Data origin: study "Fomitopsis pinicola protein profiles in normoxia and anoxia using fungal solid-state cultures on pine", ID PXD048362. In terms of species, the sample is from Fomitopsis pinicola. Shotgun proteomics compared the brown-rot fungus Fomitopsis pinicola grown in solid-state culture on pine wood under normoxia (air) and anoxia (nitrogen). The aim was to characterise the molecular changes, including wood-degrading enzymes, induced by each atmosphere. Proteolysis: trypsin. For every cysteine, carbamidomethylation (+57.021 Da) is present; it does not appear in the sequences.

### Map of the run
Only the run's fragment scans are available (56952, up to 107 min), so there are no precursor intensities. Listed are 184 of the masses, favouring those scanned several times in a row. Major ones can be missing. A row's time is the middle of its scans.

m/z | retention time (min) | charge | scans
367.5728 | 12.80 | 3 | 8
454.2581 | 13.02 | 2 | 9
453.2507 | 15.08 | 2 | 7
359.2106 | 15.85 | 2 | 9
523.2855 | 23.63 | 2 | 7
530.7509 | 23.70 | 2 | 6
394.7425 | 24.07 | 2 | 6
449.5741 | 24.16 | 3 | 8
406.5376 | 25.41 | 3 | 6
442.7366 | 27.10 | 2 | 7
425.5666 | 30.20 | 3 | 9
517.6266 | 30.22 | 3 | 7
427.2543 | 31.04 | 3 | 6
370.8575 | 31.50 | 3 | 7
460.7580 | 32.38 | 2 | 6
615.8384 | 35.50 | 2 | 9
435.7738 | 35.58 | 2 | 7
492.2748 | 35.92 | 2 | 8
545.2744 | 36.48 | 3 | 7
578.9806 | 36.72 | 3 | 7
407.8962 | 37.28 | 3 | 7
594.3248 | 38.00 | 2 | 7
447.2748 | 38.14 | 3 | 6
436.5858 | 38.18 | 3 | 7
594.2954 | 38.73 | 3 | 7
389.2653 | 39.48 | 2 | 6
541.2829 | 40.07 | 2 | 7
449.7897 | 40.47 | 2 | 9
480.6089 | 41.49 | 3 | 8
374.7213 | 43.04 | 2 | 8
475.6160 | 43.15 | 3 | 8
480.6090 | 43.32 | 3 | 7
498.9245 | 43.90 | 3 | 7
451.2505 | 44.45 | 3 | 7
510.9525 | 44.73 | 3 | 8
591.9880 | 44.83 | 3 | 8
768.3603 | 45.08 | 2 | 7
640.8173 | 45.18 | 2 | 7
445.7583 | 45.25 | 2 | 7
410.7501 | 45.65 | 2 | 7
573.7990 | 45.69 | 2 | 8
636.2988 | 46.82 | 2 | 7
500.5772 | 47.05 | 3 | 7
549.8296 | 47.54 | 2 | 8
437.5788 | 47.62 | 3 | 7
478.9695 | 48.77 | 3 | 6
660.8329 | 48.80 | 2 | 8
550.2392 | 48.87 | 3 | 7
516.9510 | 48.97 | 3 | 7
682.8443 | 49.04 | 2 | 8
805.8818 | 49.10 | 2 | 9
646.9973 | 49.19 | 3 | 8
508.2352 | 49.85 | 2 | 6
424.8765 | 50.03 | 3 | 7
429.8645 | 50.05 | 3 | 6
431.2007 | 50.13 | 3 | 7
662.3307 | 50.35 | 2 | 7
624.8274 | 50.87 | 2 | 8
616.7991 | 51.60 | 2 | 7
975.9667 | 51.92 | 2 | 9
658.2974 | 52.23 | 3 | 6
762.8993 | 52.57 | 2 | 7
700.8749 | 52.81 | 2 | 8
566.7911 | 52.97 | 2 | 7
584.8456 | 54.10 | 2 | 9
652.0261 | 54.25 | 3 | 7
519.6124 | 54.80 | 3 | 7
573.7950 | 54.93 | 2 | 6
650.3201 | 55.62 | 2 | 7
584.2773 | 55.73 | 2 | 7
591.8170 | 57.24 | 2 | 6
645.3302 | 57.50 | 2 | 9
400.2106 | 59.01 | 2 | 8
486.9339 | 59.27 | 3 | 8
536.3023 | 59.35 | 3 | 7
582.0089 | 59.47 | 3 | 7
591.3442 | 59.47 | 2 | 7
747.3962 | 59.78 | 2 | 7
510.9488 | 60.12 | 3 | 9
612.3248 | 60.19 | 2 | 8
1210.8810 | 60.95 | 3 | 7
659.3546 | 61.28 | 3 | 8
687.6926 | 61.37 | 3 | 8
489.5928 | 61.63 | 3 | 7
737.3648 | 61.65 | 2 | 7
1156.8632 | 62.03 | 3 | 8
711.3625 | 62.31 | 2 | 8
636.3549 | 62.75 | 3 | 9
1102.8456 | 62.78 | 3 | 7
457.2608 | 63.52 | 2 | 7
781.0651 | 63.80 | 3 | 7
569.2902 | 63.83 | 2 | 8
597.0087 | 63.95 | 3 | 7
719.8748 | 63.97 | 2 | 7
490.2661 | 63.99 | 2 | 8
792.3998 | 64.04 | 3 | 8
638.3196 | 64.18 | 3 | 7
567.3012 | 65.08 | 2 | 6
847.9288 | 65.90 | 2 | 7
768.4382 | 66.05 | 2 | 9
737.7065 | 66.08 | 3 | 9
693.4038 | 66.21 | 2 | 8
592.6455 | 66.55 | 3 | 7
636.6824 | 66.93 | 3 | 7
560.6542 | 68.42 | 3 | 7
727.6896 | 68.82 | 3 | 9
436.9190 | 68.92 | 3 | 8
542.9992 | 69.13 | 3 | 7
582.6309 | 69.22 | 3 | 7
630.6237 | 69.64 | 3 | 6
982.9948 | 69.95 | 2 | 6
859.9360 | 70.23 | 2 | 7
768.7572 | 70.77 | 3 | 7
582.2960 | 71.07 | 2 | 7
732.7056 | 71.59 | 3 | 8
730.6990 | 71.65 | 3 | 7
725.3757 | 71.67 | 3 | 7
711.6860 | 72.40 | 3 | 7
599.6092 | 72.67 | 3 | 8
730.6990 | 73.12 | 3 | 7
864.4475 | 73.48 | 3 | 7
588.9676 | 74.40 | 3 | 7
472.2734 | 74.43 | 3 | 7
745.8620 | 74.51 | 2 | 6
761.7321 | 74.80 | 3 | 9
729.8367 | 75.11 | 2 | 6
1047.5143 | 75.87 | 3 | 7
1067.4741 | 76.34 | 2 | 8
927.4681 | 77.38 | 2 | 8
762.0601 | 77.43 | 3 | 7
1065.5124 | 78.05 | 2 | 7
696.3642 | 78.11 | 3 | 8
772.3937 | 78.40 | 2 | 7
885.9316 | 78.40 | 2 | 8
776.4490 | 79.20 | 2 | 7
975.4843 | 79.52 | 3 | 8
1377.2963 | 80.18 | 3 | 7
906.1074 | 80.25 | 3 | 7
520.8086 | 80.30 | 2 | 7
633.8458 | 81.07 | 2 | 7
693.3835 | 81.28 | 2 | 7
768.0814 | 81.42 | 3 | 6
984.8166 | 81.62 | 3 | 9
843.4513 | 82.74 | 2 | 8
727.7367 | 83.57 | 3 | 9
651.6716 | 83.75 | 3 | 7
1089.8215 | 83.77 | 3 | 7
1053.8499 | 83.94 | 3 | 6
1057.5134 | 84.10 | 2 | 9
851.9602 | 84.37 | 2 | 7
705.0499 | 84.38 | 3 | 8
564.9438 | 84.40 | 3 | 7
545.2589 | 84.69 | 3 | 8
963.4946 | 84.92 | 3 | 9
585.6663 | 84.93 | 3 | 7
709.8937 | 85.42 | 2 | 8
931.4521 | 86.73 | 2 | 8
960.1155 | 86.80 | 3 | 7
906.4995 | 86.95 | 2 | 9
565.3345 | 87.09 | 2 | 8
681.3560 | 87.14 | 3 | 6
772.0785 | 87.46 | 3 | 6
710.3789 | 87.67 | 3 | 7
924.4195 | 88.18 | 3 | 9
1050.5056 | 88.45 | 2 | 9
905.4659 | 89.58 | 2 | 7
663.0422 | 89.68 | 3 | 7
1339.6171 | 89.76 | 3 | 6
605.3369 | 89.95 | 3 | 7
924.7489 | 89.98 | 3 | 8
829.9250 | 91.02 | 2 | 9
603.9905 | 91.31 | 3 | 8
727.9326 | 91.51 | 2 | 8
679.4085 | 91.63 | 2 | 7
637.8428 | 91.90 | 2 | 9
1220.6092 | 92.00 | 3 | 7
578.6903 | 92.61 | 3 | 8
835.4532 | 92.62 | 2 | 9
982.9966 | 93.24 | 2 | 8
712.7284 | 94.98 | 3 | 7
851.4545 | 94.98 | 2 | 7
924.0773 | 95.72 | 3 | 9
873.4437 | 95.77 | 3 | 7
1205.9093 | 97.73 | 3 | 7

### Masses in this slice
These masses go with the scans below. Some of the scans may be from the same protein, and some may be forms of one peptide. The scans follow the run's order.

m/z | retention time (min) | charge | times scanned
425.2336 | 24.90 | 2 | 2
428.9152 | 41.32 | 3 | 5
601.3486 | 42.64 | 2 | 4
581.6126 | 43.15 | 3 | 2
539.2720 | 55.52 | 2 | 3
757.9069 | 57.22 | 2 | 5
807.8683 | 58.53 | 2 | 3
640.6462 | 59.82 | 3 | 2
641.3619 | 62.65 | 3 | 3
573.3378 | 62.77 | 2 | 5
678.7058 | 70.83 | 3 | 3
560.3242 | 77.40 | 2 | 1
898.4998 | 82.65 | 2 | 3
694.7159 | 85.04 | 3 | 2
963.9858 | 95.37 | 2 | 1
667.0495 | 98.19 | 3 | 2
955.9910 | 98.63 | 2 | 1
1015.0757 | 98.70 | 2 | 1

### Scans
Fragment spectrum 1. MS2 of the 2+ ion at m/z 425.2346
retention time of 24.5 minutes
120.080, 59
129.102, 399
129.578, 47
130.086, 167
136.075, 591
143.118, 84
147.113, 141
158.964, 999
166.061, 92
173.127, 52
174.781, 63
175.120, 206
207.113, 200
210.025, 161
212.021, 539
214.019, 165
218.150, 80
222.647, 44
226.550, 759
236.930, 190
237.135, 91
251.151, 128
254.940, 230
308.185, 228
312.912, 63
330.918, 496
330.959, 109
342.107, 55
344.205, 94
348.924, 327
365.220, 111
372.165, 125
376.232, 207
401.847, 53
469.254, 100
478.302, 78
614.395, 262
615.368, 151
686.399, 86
First choice: YAHLFAK, probability 99%
Protein: Ketoreductase domain-containing protein (FOMPIDRAFT_67625, S8G615, Fomitopsis schrenkii)
Annotated peaks: 136.075 [imm Y], 129.102 [y1-H2O], 308.185 [y5^2], 207.113 [a2], 130.086 [y1-NH3], 615.368 [y5], 147.113 [y1], 372.165 [b3], 365.220 [y3], 469.254 [int AHLF], 686.399 [y6], 218.150 [y2], 478.302 [y4], 120.080 [imm F]

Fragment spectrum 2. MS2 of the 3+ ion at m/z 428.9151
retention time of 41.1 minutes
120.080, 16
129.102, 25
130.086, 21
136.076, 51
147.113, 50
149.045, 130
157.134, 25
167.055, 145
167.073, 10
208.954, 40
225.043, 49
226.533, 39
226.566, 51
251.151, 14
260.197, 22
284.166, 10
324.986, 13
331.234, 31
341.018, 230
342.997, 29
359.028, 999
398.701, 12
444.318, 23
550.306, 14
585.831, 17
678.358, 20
First choice: LLHGEQYLAIK, probability 90%
Protein: Ketoreductase domain-containing protein (FOMPIDRAFT_67625, S8G615, Fomitopsis schrenkii)
Annotated peaks: 136.076 [imm Y], 147.113 [y1], 331.234 [y3], 129.102 [y1-H2O], 444.318 [y4], 260.197 [y2], 130.086 [y1-NH3], 678.358 [b6]

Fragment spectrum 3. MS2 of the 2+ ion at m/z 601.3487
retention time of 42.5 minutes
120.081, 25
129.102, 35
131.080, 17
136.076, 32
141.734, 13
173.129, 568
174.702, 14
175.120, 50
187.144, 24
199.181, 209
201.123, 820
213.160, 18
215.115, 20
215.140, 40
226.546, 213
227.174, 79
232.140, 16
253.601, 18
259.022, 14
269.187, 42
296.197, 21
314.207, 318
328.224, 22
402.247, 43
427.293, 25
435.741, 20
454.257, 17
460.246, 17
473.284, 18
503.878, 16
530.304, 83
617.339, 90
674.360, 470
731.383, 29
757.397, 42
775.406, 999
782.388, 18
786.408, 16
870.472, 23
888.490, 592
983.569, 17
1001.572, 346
First choice: TVIITGSGAGLGR, probability 99%
Protein: Ketoreductase domain-containing protein (FOMPIDRAFT_67625, S8G615, Fomitopsis schrenkii)
Annotated peaks: 775.406 [y9], 201.123 [b2], 888.490 [y10], 173.129 [a2], 674.360 [y8], 1001.572 [y11], 314.207 [b3], 199.181 [int II-CO], 617.339 [y7], 530.304 [y6], 227.174 [int II], 175.120 [y1], 402.247 [y4], 757.397 [y9-H2O], 215.140 [int IT], 427.293 [b4], 187.144 [int IT-CO], 870.472 [y10-H2O], 328.224 [int IIT], 296.197 [b3-H2O], 435.741 [y10-H2O^2], 215.115 [y2-NH3], 213.160 [int VI], 473.284 [y5], 983.569 [y11-H2O], 232.140 [y2]

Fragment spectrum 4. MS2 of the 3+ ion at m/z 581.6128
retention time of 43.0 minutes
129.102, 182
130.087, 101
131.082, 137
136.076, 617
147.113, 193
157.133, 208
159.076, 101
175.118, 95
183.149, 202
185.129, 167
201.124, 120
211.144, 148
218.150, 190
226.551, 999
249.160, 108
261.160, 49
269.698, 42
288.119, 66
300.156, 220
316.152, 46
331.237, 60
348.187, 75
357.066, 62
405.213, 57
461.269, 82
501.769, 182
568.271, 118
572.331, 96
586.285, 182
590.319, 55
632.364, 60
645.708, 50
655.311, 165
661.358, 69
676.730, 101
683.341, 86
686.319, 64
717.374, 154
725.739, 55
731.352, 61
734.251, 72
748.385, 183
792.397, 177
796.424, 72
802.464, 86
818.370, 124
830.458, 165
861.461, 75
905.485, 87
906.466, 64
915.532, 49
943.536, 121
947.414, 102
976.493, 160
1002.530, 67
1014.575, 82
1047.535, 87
First choice: KNVEDPLEYSYTER, probability 99%
Protein: Ketoreductase domain-containing protein (FOMPIDRAFT_67625, S8G615, Fomitopsis schrenkii)
Annotated peaks: 136.076 [imm Y], 586.285 [b5], 655.311 [y5], 818.370 [y6], 568.271 [y4], 947.414 [y7], 175.118 [y1], 683.341 [b6], 796.424 [b7], 405.213 [y3]

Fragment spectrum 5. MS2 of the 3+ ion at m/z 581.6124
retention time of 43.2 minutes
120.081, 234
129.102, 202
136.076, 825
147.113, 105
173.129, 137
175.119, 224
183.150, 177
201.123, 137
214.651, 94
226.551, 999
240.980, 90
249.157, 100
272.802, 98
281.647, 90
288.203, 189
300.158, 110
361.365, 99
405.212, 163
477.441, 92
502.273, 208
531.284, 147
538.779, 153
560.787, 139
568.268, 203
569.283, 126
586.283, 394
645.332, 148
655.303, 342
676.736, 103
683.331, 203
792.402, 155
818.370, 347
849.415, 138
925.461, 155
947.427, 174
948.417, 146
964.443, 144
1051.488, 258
The same precursor as scan 4 and at about the same time. The peaks in common include that scan's b5, b6, y1, y3, y4, y5, y6 and y7.
First choice: KNVEDPLEYSYTER, probability 99%
Protein: Ketoreductase domain-containing protein (FOMPIDRAFT_67625, S8G615, Fomitopsis schrenkii)
Annotated peaks: 136.076 [imm Y], 586.283 [b5], 818.370 [y6], 655.303 [y5], 175.119 [y1], 568.268 [y4], 683.331 [b6], 947.427 [y7], 405.212 [y3], 925.461 [b8]

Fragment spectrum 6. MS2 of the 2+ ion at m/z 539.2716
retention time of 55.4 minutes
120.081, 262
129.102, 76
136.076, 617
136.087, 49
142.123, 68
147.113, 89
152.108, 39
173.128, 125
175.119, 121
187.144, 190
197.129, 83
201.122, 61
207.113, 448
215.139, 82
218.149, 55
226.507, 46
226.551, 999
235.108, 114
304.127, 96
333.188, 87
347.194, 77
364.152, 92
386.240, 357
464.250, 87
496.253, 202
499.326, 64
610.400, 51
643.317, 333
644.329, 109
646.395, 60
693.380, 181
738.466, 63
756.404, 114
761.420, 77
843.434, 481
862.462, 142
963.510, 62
First choice: AYSLFYASR, probability 99%
Protein: Ketoreductase domain-containing protein (FOMPIDRAFT_67625, S8G615, Fomitopsis schrenkii)
Annotated peaks: 136.076 [imm Y], 843.434 [y7], 207.113 [a2], 643.317 [y5], 120.081 [imm F], 496.253 [y4], 173.128 [int SL-CO], 175.119 [y1], 756.404 [y6], 235.108 [b2], 304.127 [b3-H2O], 333.188 [y3], 201.122 [int SL]

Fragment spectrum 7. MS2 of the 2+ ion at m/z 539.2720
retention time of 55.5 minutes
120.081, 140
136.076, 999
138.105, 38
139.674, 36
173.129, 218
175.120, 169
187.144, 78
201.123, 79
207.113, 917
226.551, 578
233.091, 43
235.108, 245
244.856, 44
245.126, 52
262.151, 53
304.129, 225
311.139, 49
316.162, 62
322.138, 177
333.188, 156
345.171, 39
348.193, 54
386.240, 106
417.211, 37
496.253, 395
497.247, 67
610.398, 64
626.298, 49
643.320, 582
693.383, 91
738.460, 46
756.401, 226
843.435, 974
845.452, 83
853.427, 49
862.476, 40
The same precursor as scan 6 and at about the same time. Recurring here: that scan's b2, y1, y3, y4, y5, y6 and y7.
First choice: AYSLFYASR, probability 99%
Protein: Ketoreductase domain-containing protein (FOMPIDRAFT_67625, S8G615, Fomitopsis schrenkii)
Annotated peaks: 136.076 [imm Y], 843.435 [y7], 207.113 [a2], 643.320 [y5], 496.253 [y4], 235.108 [b2], 756.401 [y6], 304.129 [b3-H2O], 173.129 [int SL-CO], 322.138 [b3], 175.120 [y1], 333.188 [y3], 120.081 [imm F], 201.123 [int SL], 316.162 [y3-NH3], 348.193 [int SLF], 262.151 [y2], 245.126 [y2-NH3], 311.139 [int FY], 626.298 [y5-NH3], 417.211 [b4-H2O]

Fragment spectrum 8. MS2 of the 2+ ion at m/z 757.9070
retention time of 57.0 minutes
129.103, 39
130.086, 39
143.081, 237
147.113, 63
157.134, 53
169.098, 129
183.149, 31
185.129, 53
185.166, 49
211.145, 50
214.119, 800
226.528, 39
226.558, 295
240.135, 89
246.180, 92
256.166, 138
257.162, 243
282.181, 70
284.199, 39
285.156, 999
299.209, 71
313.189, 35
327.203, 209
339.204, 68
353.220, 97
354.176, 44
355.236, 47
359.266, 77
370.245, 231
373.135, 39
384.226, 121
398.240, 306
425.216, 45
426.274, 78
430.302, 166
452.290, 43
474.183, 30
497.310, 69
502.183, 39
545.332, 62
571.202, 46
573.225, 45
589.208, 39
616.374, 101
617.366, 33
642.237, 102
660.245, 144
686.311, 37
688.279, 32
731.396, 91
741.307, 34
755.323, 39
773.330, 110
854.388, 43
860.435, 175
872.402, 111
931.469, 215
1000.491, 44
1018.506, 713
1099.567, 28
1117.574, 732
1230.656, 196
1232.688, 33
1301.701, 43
First choice: AAAAIVSAEDADAIVK, probability 99%
Protein: Ketoreductase domain-containing protein (FOMPIDRAFT_67625, S8G615, Fomitopsis schrenkii)
Annotated peaks: 285.156 [b4], 214.119 [b3], 1117.574 [y11], 1018.506 [y10], 398.240 [b5], 257.162 [a4], 143.081 [b2], 370.245 [a5], 931.469 [y9], 327.203 [int AAAI], 1230.656 [y12], 860.435 [y8], 430.302 [y4], 256.166 [int AAI], 616.374 [y6], 246.180 [y2], 731.396 [y7], 359.266 [y3], 497.310 [b6], 147.113 [y1], 545.332 [y5], 157.134 [int AI-CO], 185.129 [int AI], 355.236 [int AAIV], 1000.491 [y10-H2O], 1301.701 [y13], 130.086 [y1-NH3], 373.135 [int DADA], 284.199 [int AIV], 129.103 [y1-H2O], 1099.567 [y11-H2O]

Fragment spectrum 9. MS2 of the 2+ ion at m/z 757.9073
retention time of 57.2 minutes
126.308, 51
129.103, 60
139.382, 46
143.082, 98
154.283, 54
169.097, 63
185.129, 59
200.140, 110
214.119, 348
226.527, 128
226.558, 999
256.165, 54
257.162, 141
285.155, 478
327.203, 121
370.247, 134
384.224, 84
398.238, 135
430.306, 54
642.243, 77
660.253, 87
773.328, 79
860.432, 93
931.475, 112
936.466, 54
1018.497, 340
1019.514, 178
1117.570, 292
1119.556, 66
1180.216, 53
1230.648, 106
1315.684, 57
The same precursor as scan 8 and at about the same time. The peaks in common include scan 8's b4, b5, y4, y8, y9, y10, y11 and y12.
First choice: AAAAIVSAEDADAIVK, probability 99%
Protein: Ketoreductase domain-containing protein (FOMPIDRAFT_67625, S8G615, Fomitopsis schrenkii)
Annotated peaks: 285.155 [b4], 214.119 [b3], 1018.497 [y10], 1117.570 [y11], 257.162 [a4], 398.238 [b5], 370.247 [a5], 327.203 [int AAAI], 931.475 [y9], 1230.648 [y12], 143.082 [b2], 860.432 [y8], 129.103 [y1-H2O], 185.129 [int AI], 430.306 [y4], 256.165 [int AAI]

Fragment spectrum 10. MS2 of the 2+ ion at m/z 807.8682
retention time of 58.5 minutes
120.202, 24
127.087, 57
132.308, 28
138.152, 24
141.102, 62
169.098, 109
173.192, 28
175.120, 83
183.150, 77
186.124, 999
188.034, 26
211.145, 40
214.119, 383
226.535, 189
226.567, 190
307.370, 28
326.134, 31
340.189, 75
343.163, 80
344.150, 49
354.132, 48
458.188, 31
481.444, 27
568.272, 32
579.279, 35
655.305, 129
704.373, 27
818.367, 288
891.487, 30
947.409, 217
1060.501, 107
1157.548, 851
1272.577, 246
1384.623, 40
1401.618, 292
Against scan 5, the neutral mass is about 128.09 Da lighter. Shared peaks include scan 5's y1, y4, y5, y6 and y7. Moved by the same mass: that scan's b5 to 458.188 (b4 here).
First choice: NVEDPLEYSYTER, probability 99%
Protein: Ketoreductase domain-containing protein (FOMPIDRAFT_67625, S8G615, Fomitopsis schrenkii)
Annotated peaks: 186.124 [a2], 1157.548 [y9], 214.119 [b2], 1401.618 [y11], 818.367 [y6], 1272.577 [y10], 947.409 [y7], 655.305 [y5], 1060.501 [y8], 175.120 [y1], 343.163 [b3], 183.150 [int PL-CO], 340.189 [int PLE], 211.145 [int PL], 579.279 [y9^2], 568.272 [y4], 326.134 [b3-NH3], 458.188 [b4]

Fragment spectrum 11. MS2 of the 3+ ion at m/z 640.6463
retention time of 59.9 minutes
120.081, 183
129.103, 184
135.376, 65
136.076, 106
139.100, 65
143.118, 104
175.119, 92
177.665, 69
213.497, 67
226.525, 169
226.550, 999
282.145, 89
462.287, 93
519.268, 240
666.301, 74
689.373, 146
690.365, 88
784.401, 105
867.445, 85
First choice: no reliable match

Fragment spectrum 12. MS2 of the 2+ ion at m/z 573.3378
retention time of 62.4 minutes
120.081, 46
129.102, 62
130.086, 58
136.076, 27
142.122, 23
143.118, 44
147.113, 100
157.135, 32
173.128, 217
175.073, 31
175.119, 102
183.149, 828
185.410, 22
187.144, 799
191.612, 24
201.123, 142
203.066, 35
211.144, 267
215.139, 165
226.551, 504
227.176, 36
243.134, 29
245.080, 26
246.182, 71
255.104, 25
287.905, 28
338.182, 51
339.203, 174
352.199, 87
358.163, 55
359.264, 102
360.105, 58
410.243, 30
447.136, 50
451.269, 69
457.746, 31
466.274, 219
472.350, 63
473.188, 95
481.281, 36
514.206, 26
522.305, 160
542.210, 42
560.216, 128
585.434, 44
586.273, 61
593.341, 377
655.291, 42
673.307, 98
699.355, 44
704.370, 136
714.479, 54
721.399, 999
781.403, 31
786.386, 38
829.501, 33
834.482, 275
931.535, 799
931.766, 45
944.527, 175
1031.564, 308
First choice: TLPIQAALYR, probability 99%
Protein: Ketoreductase domain-containing protein (FOMPIDRAFT_67625, S8G615, Fomitopsis schrenkii)
Annotated peaks: 721.399 [y6], 183.149 [int LP-CO], 187.144 [a2], 931.535 [y8], 593.341 [y5], 834.482 [y7], 211.144 [int LP], 466.274 [y8^2], 339.203 [int PIQ], 215.139 [b2], 522.305 [y4], 704.370 [y6-NH3], 175.119 [y1], 451.269 [y3], 338.182 [y2], 410.243 [int PIQA], 136.076 [imm Y]
Probable co-eluting peptide: ISDDELILVK, 2+, precursor 572.83. Ions: 147.113 [y1], 201.123 [b2], 246.182 [y2], 359.264 [y3], 472.350 [y4], 560.216 [b5], 585.434 [y5], 673.307 [b6], 714.479 [y6], 786.386 [b7], 829.501 [y7], 944.527 [y8], 1031.564 [y9]

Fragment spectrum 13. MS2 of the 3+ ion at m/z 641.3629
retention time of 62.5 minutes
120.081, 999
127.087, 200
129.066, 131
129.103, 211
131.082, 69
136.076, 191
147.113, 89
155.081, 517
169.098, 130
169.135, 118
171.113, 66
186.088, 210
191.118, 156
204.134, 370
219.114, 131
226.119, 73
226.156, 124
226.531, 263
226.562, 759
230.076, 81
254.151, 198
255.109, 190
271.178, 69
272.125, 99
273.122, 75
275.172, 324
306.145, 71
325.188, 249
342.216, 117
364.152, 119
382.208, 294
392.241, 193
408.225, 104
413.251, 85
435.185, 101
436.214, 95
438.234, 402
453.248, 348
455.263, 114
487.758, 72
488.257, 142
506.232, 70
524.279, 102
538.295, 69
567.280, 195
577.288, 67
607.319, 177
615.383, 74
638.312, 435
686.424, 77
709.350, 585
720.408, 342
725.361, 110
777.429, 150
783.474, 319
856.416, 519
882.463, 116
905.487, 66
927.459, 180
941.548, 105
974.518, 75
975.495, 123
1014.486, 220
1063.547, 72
First choice: LGANVVVNDVSAPAAQAVVK, probability 90%
Protein: Ketoreductase domain-containing protein (FOMPIDRAFT_67625, S8G615, Fomitopsis schrenkii)
Annotated peaks: 438.234 [b5-NH3], 783.474 [y8], 129.103 [y1-H2O], 392.241 [y8^2], 882.463 [b9], 455.263 [b5], 941.548 [y10], 147.113 [y1], 686.424 [y7], 615.383 [y6], 171.113 [b2]

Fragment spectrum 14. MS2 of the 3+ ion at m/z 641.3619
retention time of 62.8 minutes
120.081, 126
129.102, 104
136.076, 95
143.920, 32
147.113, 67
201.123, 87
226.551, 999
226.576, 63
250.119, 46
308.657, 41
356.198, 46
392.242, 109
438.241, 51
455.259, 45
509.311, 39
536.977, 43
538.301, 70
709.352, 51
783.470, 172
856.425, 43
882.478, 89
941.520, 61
Same precursor as scan 13 and at about the same time. Shared peaks include scan 13's b5, b9, y1, y8 and y8^2.
First choice: LGANVVVNDVSAPAAQAVVK, probability 90%
Protein: Ketoreductase domain-containing protein (FOMPIDRAFT_67625, S8G615, Fomitopsis schrenkii)
Annotated peaks: 783.470 [y8], 392.242 [y8^2], 129.102 [y1-H2O], 882.478 [b9], 538.301 [int PAAQAV], 147.113 [y1], 438.241 [b5-NH3], 356.198 [b4], 455.259 [b5]

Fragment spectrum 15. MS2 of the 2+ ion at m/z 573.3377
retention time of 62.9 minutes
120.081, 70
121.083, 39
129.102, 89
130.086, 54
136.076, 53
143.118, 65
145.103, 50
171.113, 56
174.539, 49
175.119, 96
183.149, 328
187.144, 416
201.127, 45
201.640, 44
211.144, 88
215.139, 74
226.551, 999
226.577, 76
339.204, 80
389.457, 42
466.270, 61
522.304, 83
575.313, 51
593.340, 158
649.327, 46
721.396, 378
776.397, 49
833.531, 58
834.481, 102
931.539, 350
The same precursor as scan 12. Recurring here: scan 12's b2, y1, y4, y5, y6, y7, y8 and y8^2.
First choice: TLPIQAALYR, probability 99%
Protein: Ketoreductase domain-containing protein (FOMPIDRAFT_67625, S8G615, Fomitopsis schrenkii)
Annotated peaks: 187.144 [a2], 721.396 [y6], 931.539 [y8], 183.149 [int LP-CO], 593.340 [y5], 834.481 [y7], 175.119 [y1], 211.144 [int LP], 522.304 [y4], 339.204 [int PIQ], 215.139 [b2], 466.270 [y8^2], 136.076 [imm Y]

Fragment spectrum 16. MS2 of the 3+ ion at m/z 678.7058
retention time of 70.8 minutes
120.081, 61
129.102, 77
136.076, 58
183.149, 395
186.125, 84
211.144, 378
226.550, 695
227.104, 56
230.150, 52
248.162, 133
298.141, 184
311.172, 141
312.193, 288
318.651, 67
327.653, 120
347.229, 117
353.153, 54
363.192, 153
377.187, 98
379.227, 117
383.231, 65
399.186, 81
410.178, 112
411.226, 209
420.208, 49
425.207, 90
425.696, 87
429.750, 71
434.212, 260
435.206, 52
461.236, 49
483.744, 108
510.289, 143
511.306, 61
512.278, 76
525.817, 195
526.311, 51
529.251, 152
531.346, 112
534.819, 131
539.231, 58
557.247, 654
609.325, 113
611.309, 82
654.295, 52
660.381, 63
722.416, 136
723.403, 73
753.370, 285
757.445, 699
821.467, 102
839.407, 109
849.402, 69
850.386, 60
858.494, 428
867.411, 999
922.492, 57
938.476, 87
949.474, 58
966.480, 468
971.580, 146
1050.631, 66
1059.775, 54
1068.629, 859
First choice: unassigned

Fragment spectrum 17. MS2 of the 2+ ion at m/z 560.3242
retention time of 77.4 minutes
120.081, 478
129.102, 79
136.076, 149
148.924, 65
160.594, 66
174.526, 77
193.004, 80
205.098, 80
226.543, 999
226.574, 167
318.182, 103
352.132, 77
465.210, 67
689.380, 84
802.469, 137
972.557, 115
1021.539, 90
First choice: FGLIQLVSDK, probability 90%
Protein: Regulator of G protein signaling superfamily (DAEQUDRAFT_660091, A0A165U7C8, Daedalea quercina)
Annotated peaks: 120.081 [imm F], 802.469 [y7], 318.182 [b3], 689.380 [y6], 205.098 [b2], 129.102 [y1-H2O]

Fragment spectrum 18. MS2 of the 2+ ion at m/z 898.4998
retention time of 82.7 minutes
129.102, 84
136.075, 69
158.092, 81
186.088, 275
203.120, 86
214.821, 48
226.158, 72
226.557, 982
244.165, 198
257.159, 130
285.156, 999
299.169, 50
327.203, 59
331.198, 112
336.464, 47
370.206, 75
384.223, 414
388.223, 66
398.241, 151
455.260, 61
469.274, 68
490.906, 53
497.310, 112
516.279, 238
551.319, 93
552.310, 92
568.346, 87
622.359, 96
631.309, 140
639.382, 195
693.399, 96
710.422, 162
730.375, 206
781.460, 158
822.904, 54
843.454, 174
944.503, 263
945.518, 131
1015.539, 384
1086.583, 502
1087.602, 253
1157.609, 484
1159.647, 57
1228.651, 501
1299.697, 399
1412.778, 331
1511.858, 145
First choice: NAVVLAAAAATLVDQGSPK, probability 99%
Protein: Ketoreductase domain-containing protein (FOMPIDRAFT_67625, S8G615, Fomitopsis schrenkii)
Annotated peaks: 285.156 [b3], 1086.583 [y11], 1228.651 [y13], 1157.609 [y12], 384.223 [b4], 1299.697 [y14], 1015.539 [y10], 1412.778 [y15], 186.088 [b2], 944.503 [y9], 516.279 [y5], 730.375 [y7], 244.165 [y2], 639.382 [b7], 843.454 [y8], 710.422 [b8], 781.460 [b9], 1511.858 [y16], 631.309 [y6], 257.159 [a3], 497.310 [b5], 331.198 [y3], 622.359 [b7-NH3], 693.399 [b8-NH3], 551.319 [b6-NH3], 568.346 [b6], 129.102 [y1-H2O], 158.092 [a2], 370.206 [y4-H2O], 226.158 [y2-H2O], 388.223 [y4], 327.203 [int LAAA]

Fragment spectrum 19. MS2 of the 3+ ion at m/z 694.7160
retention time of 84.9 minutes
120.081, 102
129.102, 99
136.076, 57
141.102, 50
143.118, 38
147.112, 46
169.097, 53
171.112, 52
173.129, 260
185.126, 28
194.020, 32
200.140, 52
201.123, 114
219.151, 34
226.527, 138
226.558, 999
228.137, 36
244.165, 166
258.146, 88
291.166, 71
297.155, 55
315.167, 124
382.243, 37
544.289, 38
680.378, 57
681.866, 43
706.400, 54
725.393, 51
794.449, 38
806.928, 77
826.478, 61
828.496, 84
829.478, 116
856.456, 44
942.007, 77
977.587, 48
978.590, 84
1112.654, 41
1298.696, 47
First choice: SLGLVYSSVESLKESIVSGK, probability 90%
Protein: Histidine biosynthesis trifunctional protein (FOMPIDRAFT_1115473, S8EFG9, Fomitopsis schrenkii)
Annotated peaks: 173.129 [a2], 829.478 [y8-H2O], 201.123 [b2], 129.102 [y1-H2O], 258.146 [b3], 806.928 [y15^2], 291.166 [y3], 136.076 [imm Y], 725.393 [y14^2], 147.112 [y1], 856.456 [y16^2], 681.866 [y13^2]

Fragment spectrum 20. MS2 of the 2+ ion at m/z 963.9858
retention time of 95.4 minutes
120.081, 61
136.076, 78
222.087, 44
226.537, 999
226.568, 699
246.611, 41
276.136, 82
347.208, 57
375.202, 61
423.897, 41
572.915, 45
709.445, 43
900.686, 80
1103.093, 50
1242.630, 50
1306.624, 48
First choice: FAGVVFPGETLVTEM[+15.9949]WK, probability 60%
Protein: Ketoreductase domain-containing protein (FOMPIDRAFT_67625, S8G615, Fomitopsis schrenkii), if the peptide is right
Annotated peaks: 276.136 [b3], 375.202 [b4], 120.081 [imm F], 347.208 [a4], 1242.630 [y11-CH4SO], 1306.624 [y11]

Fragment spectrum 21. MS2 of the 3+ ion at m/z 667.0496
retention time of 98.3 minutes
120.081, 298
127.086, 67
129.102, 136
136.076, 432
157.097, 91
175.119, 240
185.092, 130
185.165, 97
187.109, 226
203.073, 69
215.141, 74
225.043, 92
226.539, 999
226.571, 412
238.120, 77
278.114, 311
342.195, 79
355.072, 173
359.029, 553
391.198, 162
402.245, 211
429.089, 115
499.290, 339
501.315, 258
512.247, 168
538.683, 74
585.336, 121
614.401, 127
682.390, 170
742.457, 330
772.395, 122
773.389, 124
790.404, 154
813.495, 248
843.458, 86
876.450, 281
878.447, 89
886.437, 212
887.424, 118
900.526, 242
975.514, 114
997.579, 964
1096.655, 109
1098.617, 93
First choice: not identified

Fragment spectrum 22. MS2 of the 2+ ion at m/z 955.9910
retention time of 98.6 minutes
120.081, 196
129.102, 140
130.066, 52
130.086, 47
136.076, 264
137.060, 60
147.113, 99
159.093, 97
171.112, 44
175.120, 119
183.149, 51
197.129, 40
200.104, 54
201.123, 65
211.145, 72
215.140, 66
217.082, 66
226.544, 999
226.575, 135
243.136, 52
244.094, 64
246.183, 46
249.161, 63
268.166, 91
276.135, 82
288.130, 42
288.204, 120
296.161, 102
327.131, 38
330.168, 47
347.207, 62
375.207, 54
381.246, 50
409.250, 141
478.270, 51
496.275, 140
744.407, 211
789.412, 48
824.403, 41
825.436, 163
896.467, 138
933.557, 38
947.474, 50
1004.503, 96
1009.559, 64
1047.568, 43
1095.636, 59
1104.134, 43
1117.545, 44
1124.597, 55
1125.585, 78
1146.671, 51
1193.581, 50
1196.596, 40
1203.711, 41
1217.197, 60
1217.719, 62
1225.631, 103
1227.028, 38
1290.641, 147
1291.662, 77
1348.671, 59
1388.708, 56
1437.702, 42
First choice: FAGVVFPGETLVTEMWK, probability 85%
Protein: Ketoreductase domain-containing protein (FOMPIDRAFT_67625, S8G615, Fomitopsis schrenkii)
Annotated peaks: 120.081 [imm F], 1290.641 [y11], 129.102 [y1-H2O], 147.113 [y1], 159.093 [imm W], 276.135 [b3], 347.207 [a4], 375.207 [b4], 1193.581 [y10], 947.474 [prec-NH3^2], 130.086 [y1-NH3], 1437.702 [y12]

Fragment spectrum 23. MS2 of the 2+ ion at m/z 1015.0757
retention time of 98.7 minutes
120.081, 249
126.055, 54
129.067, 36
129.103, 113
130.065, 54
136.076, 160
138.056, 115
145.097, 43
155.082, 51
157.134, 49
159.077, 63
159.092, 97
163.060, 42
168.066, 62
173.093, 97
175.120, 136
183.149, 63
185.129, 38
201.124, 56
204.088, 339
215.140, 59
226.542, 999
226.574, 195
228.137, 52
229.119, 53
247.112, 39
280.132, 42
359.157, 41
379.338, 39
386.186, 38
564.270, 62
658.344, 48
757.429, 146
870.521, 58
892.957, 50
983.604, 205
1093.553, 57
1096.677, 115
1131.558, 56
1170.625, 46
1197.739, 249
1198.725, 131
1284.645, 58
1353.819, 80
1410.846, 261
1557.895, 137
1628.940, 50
First choice: TALDAFGGVTILINNAGILR, probability 99%
Protein: Ketoreductase domain-containing protein (FOMPIDRAFT_67625, S8G615, Fomitopsis schrenkii)
Annotated peaks: 1410.846 [y14], 1197.739 [y11], 120.081 [imm F], 983.604 [y9], 757.429 [y7], 1557.895 [y15], 175.120 [y1], 1096.677 [y10], 173.093 [b2], 1353.819 [y13], 870.521 [y8], 155.082 [b2-H2O], 1628.940 [y16], 145.097 [a2]

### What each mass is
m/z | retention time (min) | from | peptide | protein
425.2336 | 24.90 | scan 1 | YAHLFAK | Ketoreductase domain-containing protein (S8G615)
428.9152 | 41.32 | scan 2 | LLHGEQYLAIK | Ketoreductase domain-containing protein (S8G615)
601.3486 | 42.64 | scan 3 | TVIITGSGAGLGR | Ketoreductase domain-containing protein (S8G615)
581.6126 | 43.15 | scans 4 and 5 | KNVEDPLEYSYTER | Ketoreductase domain-containing protein (S8G615)
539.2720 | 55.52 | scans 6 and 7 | AYSLFYASR | Ketoreductase domain-containing protein (S8G615)
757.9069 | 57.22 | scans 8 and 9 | AAAAIVSAEDADAIVK | Ketoreductase domain-containing protein (S8G615)
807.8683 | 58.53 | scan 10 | NVEDPLEYSYTER | Ketoreductase domain-containing protein (S8G615)
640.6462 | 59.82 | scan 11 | unknown | -
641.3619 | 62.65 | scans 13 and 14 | LGANVVVNDVSAPAAQAVVK | Ketoreductase domain-containing protein (S8G615)
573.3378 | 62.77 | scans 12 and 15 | TLPIQAALYR | Ketoreductase domain-containing protein (S8G615)
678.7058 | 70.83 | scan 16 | unknown | -
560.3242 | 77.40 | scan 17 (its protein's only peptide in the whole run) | FGLIQLVSDK | Regulator of G protein signaling superfamily (A0A165U7C8) (rests on one peptide)
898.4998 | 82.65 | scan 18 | NAVVLAAAAATLVDQGSPK | Ketoreductase domain-containing protein (S8G615)
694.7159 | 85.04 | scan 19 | SLGLVYSSVESLKESIVSGK | Histidine biosynthesis trifunctional protein (S8EFG9)
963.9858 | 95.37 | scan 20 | FAGVVFPGETLVTEM[+15.9949]WK (uncertain) | Ketoreductase domain-containing protein (S8G615), if the peptide is right
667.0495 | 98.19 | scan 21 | unknown | -
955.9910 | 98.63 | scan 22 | FAGVVFPGETLVTEMWK | Ketoreductase domain-containing protein (S8G615)
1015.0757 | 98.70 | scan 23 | TALDAFGGVTILINNAGILR | Ketoreductase domain-containing protein (S8G615)

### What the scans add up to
- Scans 1, 2, 3, 4, 5, 6, 7, 8, 9, 10, 12, 13, 14, 15, 18, 22 and 23: 12 peptides of Ketoreductase domain-containing protein (FOMPIDRAFT_67625, S8G615, Fomitopsis schrenkii). These scans cover residues 23-31, 75-94, 278-290, 292-318, 327-342, 589-602, 659-669, 757-766, 818-834 and 849-867 of its 870 residues. Scan 20 may belong here too.